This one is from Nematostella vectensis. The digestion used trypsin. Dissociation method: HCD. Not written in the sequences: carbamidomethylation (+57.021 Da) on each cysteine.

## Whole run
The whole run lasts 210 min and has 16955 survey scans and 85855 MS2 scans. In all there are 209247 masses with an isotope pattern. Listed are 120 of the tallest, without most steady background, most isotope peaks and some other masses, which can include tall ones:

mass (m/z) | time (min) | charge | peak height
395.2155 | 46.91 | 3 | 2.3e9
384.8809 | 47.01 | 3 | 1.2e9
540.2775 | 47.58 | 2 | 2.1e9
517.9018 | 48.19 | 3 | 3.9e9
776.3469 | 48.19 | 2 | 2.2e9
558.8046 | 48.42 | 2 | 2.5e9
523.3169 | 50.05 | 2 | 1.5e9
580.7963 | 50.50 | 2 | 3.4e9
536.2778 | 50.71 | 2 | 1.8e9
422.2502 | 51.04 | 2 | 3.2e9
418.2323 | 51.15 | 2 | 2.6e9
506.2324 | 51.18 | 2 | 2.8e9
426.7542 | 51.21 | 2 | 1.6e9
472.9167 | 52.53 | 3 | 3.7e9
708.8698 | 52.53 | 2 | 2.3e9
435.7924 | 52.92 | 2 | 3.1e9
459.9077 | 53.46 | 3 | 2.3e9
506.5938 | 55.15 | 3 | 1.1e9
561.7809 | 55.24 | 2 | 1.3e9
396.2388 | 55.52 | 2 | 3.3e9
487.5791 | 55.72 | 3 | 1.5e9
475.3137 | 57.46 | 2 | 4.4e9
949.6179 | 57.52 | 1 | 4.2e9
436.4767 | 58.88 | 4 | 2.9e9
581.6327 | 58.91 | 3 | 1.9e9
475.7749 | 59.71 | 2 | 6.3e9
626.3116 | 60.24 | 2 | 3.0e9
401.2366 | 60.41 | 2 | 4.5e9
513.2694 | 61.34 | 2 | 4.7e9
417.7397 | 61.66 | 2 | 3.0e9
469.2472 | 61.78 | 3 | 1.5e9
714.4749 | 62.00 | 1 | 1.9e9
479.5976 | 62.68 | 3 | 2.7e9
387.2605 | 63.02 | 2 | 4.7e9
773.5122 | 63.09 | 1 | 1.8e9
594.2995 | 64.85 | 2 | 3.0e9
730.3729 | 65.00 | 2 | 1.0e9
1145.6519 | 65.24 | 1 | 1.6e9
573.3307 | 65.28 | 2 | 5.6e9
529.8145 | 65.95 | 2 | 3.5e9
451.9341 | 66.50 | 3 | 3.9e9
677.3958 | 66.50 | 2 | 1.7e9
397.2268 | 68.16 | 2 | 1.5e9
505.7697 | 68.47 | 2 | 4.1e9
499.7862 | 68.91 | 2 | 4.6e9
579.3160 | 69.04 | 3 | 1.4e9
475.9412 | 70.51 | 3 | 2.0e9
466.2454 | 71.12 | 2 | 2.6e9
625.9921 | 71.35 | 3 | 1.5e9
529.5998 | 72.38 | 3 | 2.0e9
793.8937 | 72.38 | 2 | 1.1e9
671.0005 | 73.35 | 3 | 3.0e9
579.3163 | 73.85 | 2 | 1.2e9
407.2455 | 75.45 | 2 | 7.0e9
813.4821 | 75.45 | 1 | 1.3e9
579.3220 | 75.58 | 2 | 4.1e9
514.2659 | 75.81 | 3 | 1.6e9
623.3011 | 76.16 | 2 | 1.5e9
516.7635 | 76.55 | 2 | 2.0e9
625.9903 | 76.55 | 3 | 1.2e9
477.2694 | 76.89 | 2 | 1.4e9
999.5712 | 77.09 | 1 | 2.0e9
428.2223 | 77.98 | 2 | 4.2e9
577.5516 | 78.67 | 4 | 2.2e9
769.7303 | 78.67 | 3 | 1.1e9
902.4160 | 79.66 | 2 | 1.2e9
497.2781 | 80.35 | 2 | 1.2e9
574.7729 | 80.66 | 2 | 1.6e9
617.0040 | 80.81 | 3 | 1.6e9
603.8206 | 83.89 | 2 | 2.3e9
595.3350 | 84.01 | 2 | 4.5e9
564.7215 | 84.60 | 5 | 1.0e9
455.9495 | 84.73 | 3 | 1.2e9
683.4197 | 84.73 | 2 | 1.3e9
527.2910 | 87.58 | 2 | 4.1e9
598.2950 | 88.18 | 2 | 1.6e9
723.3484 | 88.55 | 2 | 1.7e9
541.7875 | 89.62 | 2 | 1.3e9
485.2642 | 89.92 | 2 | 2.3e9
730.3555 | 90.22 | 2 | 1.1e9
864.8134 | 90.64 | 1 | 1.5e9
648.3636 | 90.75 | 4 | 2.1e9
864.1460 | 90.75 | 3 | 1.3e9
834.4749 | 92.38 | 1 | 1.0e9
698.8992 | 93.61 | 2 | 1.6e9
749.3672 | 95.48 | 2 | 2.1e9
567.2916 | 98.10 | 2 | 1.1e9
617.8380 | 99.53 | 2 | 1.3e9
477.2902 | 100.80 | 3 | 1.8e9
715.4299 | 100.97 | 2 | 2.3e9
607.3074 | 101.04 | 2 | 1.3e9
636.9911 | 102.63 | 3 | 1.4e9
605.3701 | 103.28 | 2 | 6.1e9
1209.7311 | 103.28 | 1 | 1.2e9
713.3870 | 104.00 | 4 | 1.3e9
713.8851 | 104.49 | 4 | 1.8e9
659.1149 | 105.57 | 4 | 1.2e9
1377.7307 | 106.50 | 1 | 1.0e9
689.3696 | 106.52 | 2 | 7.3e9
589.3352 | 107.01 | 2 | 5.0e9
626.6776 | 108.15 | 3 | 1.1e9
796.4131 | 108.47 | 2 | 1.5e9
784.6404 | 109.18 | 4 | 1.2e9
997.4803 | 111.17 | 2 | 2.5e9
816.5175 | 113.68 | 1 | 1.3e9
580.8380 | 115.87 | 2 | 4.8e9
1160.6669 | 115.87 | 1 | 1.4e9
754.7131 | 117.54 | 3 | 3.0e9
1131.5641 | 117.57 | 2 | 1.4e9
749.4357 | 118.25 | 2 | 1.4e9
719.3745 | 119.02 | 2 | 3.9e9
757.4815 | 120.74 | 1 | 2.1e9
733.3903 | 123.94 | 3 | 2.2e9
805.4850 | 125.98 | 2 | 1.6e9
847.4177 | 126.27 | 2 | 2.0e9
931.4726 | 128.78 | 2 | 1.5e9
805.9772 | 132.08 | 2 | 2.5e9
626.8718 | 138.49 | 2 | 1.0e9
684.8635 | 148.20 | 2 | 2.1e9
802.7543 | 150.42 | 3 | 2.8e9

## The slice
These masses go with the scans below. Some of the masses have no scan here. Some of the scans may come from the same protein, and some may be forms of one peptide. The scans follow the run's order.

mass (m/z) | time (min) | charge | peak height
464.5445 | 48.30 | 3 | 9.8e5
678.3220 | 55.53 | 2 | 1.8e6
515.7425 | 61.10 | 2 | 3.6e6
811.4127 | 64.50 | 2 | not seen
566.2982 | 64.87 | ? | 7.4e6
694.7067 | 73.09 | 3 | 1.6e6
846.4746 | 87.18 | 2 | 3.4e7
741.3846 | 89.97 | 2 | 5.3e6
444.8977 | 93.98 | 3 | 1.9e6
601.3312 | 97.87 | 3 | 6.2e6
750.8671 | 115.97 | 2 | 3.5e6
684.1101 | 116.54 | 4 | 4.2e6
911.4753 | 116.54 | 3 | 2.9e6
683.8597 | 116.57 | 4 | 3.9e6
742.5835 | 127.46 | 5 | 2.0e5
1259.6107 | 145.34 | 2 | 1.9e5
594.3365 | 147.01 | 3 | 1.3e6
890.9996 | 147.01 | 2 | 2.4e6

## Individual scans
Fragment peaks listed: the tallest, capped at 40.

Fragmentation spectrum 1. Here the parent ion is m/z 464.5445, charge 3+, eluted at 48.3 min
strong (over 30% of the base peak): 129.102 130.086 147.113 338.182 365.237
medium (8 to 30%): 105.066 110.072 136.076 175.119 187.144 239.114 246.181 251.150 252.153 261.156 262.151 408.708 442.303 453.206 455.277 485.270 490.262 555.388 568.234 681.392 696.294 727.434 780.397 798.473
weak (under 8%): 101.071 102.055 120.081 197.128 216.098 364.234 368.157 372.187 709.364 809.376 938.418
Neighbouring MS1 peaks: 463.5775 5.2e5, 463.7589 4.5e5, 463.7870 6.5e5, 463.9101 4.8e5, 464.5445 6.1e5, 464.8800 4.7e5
Annotation:
175.119  y1
338.182  y2
453.206  y3
568.234  y4
696.294  y6
809.376  y7
938.418  y8
216.098  b2
368.157  internal THE
101.071  immonium Q
102.055  immonium E
110.072  immonium H
136.076  immonium Y
Match: SQTHELGADDYR [0.99]
Protein: Glucose-methanol-choline oxidoreductase N-terminal domain-containing protein (NEMVEDRAFT_v1g112320, A7SBK1)

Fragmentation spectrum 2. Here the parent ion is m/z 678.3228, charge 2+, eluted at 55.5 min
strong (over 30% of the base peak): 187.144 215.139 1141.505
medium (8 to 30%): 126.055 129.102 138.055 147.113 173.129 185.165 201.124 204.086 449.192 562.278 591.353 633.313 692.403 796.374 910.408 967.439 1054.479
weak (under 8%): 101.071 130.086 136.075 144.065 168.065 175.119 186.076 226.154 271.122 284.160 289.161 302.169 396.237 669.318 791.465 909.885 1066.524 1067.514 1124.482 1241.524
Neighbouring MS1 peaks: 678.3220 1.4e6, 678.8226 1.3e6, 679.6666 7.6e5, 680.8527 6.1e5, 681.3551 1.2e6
Annotation:
175.119  y1
289.161  y2
449.192  y3
562.278  y4
633.313  y5
796.374  y6
967.439  y8
1054.479  y9
1141.505  y10
215.139  b2
302.169  b3
1124.482  y10-NH3
284.160  b3-H2O
187.144  a2
669.318  p-H2O 2+
173.129  internal LS-CO
201.124  internal LS
136.075  immonium Y
Match: TLSSGNYALCNR [0.99]
Protein: Transport and Golgi organization protein 2 homolog (NEMVEDRAFT_v1g243974, A7SAI6)

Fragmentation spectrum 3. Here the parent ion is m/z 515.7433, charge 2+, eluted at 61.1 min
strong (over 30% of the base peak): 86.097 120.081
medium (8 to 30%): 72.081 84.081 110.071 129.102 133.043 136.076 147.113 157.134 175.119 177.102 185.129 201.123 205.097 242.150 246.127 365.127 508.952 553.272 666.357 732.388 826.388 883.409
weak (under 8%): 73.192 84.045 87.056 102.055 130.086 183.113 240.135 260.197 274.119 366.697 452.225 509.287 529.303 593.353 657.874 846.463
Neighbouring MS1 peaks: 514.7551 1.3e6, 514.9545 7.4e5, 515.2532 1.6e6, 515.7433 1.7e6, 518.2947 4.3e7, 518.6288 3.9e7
Annotation:
175.119  y1
452.225  y3
553.272  y4
666.357  y5
826.388  y6
883.409  y7
205.097  b2
365.127  b3
177.102  a2
86.097  immonium L/I
87.056  immonium N
120.081  immonium F
133.043  immonium C(cam)
136.076  immonium Y
Match: FGCLTNYR [0.99]
Protein: Transport and Golgi organization protein 2 homolog (NEMVEDRAFT_v1g243974, A7SAI6)

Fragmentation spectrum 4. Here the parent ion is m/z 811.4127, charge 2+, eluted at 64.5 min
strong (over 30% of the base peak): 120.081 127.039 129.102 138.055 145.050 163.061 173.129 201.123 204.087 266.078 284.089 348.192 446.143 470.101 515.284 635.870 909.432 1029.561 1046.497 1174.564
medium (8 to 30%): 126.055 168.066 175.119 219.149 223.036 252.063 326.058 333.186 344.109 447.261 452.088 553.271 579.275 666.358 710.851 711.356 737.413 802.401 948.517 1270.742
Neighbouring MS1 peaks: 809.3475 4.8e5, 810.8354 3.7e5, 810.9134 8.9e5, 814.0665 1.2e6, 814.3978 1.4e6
Annotation:
175.119  y1
333.186  y3
553.271  y5
666.358  y6
909.432  y8
1046.497  y9
1174.564  y10
710.851  y12 2+
201.123  b2
348.192  b3
447.261  b4
579.275  y10-NH3 2+
173.129  a2
802.401  p-NH3 2+
120.081  immonium F
711.356  y12 2+ iso1
Match: SIFVQHNEIGYGTR isolated at M+1 [0.99]
Protein: Transport and Golgi organization protein 2 homolog (NEMVEDRAFT_v1g243974, A7SAI6)

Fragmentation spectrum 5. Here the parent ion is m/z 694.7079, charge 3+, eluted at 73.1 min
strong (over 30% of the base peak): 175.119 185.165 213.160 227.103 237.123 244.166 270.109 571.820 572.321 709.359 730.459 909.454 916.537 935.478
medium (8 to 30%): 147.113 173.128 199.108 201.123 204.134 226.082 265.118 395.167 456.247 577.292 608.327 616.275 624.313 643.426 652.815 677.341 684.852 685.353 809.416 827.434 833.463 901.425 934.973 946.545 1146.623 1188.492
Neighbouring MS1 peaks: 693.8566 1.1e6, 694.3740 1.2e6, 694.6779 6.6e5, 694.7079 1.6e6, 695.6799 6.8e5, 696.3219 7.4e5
Annotation: nothing assigned
Match: no confident match

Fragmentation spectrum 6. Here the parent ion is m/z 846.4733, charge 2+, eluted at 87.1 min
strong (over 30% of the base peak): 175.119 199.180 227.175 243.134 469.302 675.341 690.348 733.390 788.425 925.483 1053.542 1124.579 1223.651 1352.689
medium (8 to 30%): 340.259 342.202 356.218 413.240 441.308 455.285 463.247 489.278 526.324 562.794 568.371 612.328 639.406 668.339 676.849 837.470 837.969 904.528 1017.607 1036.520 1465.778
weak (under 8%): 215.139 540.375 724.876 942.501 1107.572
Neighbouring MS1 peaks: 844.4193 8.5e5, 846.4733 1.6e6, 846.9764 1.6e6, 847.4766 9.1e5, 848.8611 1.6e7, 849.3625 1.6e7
Annotation:
175.119  y1
675.341  y6
788.425  y7
925.483  y8
463.247  y8 2+
904.528  b8
1017.607  b9
837.470  p-H2O 2+
837.969  p-NH3 2+
Match: KPESIVLHIGTNDLR [0.90]
Protein: Endonuclease/exonuclease/phosphatase domain-containing protein (NEMVEDRAFT_v1g224008, A7T913)

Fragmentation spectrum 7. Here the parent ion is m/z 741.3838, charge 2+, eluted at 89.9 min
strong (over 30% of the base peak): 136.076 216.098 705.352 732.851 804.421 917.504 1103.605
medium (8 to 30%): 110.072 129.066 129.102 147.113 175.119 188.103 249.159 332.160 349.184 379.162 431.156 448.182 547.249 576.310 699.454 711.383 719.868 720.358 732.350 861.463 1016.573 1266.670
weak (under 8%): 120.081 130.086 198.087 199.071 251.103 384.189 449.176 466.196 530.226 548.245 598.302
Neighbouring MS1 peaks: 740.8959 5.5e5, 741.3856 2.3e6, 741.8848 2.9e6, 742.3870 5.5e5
Annotation:
175.119  y1
349.184  y3
576.310  y5
705.352  y6
804.421  y7
917.504  y8
1016.573  y9
1103.605  y10
1266.670  y11
216.098  b2
379.162  b3
466.196  b4
332.160  y3-NH3
198.087  b2-H2O
199.071  b2-NH3
448.182  b4-H2O
547.249  b5-H2O
188.103  a2
251.103  internal YS
136.076  immonium Y
Match: TNYSVIVENLSSR [0.99]
Protein: RRM domain-containing protein (NEMVEDRAFT_v1g26678, A7SAJ5)

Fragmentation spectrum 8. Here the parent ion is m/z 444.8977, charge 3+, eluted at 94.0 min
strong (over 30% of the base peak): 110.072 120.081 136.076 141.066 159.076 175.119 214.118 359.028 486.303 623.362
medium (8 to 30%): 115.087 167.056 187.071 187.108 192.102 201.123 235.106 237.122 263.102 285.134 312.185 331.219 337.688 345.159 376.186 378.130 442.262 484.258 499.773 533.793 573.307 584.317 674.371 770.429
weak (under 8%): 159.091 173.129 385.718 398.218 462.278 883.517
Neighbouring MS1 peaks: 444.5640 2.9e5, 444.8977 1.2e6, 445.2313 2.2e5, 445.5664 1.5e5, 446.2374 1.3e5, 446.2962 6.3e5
Annotation:
175.119  y1
486.303  y4
623.362  y5
312.185  y5 2+
770.429  y6
385.718  y6 2+
883.517  y7
442.262  y7 2+
499.773  y8 2+
573.307  y9 2+
187.071  b2
159.076  a2
235.106  internal DF-CO
263.102  internal DF
285.134  internal FH
376.186  internal FDL
378.130  internal DFD
398.218  internal LFH
110.072  immonium H
120.081  immonium F
Match: ADFDLFHPTLR isolated at M+1 [0.99]
Protein: NADH dehydrogenase (ubiquinone) complex I, assembly factor 6 (NEMVEDRAFT_v1g122732, A7SLG0)

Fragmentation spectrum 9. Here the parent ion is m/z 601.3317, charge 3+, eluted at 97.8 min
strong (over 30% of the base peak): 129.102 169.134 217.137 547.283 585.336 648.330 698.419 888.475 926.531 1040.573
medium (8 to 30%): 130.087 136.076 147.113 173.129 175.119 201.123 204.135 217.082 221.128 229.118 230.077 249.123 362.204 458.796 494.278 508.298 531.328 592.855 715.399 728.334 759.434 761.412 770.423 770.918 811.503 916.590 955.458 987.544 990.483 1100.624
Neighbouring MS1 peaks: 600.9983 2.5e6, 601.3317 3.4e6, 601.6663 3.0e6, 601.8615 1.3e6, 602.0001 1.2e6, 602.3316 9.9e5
Annotation:
175.119  y1
531.328  y4
759.434  y6
888.475  y7
987.544  y8
494.278  y8 2+
1100.624  y9
715.399  y12 2+
770.423  y13-H2O 2+
770.918  y13-NH3 2+
217.137  a2
Match: LMQSELLVEEVVKER [0.99]
Protein: Protein MIX23 (NEMVEDRAFT_v1g244177, A7SBS3)

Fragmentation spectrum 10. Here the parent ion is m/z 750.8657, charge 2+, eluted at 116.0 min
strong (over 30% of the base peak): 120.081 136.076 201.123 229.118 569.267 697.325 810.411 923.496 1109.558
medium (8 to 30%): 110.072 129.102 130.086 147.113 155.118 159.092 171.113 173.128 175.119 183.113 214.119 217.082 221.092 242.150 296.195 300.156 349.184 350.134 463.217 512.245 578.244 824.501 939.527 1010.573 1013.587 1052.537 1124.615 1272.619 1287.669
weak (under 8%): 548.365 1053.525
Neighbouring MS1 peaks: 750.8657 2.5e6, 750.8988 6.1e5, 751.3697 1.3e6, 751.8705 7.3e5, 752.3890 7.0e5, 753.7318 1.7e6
Annotation:
175.119  y1
349.184  y3
512.245  y4
569.267  y5
697.325  y6
810.411  y7
923.496  y8
1052.537  y9
1109.558  y10
1272.619  y11
229.118  b2
578.244  b5
201.123  a2
221.092  internal YG
242.150  internal LQ
300.156  internal GEL
350.134  internal YGE
463.217  internal LYGE
136.076  immonium Y
Match: DLYGELLQGYSSR [0.90]
Protein: Protein MIX23 (NEMVEDRAFT_v1g244177, A7SBS3)

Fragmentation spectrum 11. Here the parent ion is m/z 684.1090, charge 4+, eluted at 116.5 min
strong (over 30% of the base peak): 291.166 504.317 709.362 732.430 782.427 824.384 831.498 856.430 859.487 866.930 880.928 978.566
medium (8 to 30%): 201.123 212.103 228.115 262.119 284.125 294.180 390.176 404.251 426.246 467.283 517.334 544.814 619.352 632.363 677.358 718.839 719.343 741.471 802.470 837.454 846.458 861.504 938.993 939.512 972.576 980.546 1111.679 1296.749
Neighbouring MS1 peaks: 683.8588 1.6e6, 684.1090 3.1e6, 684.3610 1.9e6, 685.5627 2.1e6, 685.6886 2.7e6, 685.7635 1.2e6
Annotation:
291.166  y3
404.251  y4
517.334  y5
632.363  y6
802.470  y8
859.487  y9
972.576  y10
1296.749  y13
938.993  y17 2+
426.246  b4
709.362  b7
856.430  b8
718.839  b12 2+
824.384  b14 2+
880.928  b15 2+
837.454  y16-NH3 2+
201.123  internal LS
212.103  internal PN
284.125  internal PAD
719.343  b12 2+ iso1
Match: RPTAPADFWEQHPNIIGGLDLLSGK isolated at M+1 [0.99]
Protein: Transport and Golgi organization protein 2 homolog (NEMVEDRAFT_v1g243974, A7SAI6)

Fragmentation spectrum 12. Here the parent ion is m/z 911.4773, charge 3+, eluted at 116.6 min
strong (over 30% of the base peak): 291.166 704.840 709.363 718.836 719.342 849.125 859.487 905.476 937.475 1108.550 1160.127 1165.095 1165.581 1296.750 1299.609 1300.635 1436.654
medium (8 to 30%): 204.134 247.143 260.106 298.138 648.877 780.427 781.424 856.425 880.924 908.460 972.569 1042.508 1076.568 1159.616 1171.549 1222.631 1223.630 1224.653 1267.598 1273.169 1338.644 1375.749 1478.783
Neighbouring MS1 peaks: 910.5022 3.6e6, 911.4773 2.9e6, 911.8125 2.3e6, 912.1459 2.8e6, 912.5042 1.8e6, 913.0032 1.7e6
Annotation:
204.134  y2
291.166  y3
859.487  y9
972.569  y10
1296.750  y13
648.877  y13 2+
709.363  b7
856.425  b8
1042.508  b9
1171.549  b10
1299.609  b11
1436.654  b12
718.836  b12 2+
880.924  b15 2+
937.475  b16 2+
1108.550  b20 2+
1165.095  b21 2+
905.476  p-H2O 3+
719.342  b12 2+ iso1
Match: RPTAPADFWEQHPNIIGGLDLLSGK [0.99]
Protein: Transport and Golgi organization protein 2 homolog (NEMVEDRAFT_v1g243974, A7SAI6)

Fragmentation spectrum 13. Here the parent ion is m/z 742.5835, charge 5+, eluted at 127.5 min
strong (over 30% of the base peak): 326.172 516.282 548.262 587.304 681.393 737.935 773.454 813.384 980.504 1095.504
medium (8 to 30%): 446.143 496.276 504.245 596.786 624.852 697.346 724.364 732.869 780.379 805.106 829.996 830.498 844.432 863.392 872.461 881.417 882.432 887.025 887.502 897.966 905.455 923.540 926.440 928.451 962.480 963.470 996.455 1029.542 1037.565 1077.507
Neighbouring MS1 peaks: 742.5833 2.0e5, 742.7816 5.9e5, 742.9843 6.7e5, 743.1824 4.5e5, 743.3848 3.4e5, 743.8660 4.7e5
Annotation:
496.276  y4
624.852  y11 2+
681.393  y12 2+
737.935  y13 2+
773.454  y14 2+
829.996  y15 2+
887.025  y16 2+
1037.565  y19 2+
881.417  b7
1095.504  b9
548.262  b9 2+
596.786  b10 2+
962.480  b8-H2O
1077.507  b9-H2O
326.172  internal DPL
Match: VWDHLETVDPLDSQDDANLALLSRPELGITFTK [0.90]
Protein: glycogenin glucosyltransferase (NEMVEDRAFT_v1g129041, A7SRP6)

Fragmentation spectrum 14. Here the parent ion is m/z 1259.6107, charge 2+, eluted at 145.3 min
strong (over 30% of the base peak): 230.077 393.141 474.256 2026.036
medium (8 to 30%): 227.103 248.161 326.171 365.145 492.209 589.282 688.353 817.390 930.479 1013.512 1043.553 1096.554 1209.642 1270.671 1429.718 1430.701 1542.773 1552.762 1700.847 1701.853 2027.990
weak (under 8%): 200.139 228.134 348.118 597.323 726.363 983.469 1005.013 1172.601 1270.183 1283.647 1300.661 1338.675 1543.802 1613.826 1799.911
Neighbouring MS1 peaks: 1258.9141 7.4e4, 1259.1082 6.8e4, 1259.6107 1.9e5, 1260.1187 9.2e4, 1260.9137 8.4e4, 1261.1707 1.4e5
Annotation: nothing assigned
Match: no reliable match

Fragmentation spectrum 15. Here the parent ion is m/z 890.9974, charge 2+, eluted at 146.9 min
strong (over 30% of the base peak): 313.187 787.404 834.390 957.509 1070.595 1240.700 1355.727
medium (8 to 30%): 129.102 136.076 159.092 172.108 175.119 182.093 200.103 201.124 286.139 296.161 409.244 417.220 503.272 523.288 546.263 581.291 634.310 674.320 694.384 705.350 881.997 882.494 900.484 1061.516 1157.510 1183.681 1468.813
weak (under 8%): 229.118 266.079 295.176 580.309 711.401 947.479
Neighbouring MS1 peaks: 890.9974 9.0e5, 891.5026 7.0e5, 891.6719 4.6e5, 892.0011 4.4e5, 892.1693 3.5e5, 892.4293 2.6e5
Annotation:
175.119  y1
417.220  y3
546.263  y4
674.320  y5
787.404  y6
900.484  y7
957.509  y8
1070.595  y9
1183.681  y10
1240.700  y11
1355.727  y12
1468.813  y13
200.103  b2
313.187  b3
711.401  b7
182.093  b2-H2O
295.176  b3-H2O
296.161  b3-NH3
409.244  b4-NH3
523.288  b5-H2O
580.309  b6-H2O
581.291  b6-NH3
172.108  a2
881.997  p-H2O 2+
201.124  internal LD-CO
229.118  internal LD
286.139  internal LDG
882.494  p-H2O 2+ iso1
Match: QALLDGLLGLLQENQR [0.99]
Protein: Transport and Golgi organization protein 2 homolog (NEMVEDRAFT_v1g243974, A7SAI6)

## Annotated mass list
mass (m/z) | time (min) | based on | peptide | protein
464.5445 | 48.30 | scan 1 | SQTHELGADDYR | Glucose-methanol-choline oxidoreductase N-terminal domain-containing protein (A7SBK1)
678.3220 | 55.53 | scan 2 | TLSSGNYALCNR | Transport and Golgi organization protein 2 homolog (A7SAI6)
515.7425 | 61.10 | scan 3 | FGCLTNYR | Transport and Golgi organization protein 2 homolog (A7SAI6)
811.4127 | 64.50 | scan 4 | SIFVQHNEIGYGTR isolated at M+1 | Transport and Golgi organization protein 2 homolog (A7SAI6)
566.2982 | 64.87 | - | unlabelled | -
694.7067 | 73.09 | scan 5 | unlabelled | -
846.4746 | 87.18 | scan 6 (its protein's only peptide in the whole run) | KPESIVLHIGTNDLR | Endonuclease/exonuclease/phosphatase domain-containing protein (A7T913) (rests on one peptide)
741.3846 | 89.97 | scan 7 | TNYSVIVENLSSR | RRM domain-containing protein (A7SAJ5)
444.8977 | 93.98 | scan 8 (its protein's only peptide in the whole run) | ADFDLFHPTLR isolated at M+1 | NADH dehydrogenase (ubiquinone) complex I, assembly factor 6 (A7SLG0) (rests on one peptide)
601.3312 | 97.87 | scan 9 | LMQSELLVEEVVKER | Protein MIX23 (A7SBS3)
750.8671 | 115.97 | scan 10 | DLYGELLQGYSSR | Protein MIX23 (A7SBS3)
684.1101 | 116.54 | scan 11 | RPTAPADFWEQHPNIIGGLDLLSGK isolated at M+1 | Transport and Golgi organization protein 2 homolog (A7SAI6)
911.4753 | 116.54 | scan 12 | RPTAPADFWEQHPNIIGGLDLLSGK | Transport and Golgi organization protein 2 homolog (A7SAI6)
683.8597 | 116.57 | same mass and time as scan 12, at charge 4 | RPTAPADFWEQHPNIIGGLDLLSGK | Transport and Golgi organization protein 2 homolog (A7SAI6)
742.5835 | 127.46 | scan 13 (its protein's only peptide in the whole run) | VWDHLETVDPLDSQDDANLALLSRPELGITFTK | glycogenin glucosyltransferase (A7SRP6) (rests on one peptide)
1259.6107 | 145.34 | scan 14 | unlabelled | -
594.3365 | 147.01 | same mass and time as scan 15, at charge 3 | QALLDGLLGLLQENQR | Transport and Golgi organization protein 2 homolog (A7SAI6)
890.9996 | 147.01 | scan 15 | QALLDGLLGLLQENQR | Transport and Golgi organization protein 2 homolog (A7SAI6)

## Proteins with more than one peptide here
- Scans 2, 3, 4, 11, 12 and 15: 5 peptides of Transport and Golgi organization protein 2 homolog (NEMVEDRAFT_v1g243974, A7SAI6). These scans cover residues 31-55, 69-76, 150-161, 188-203 and 231-244 of its 290 residues.
- Scans 9 and 10: 2 peptides of Protein MIX23 (NEMVEDRAFT_v1g244177, A7SBS3). These scans cover residues 100-112 and 156-170 of its 187 residues.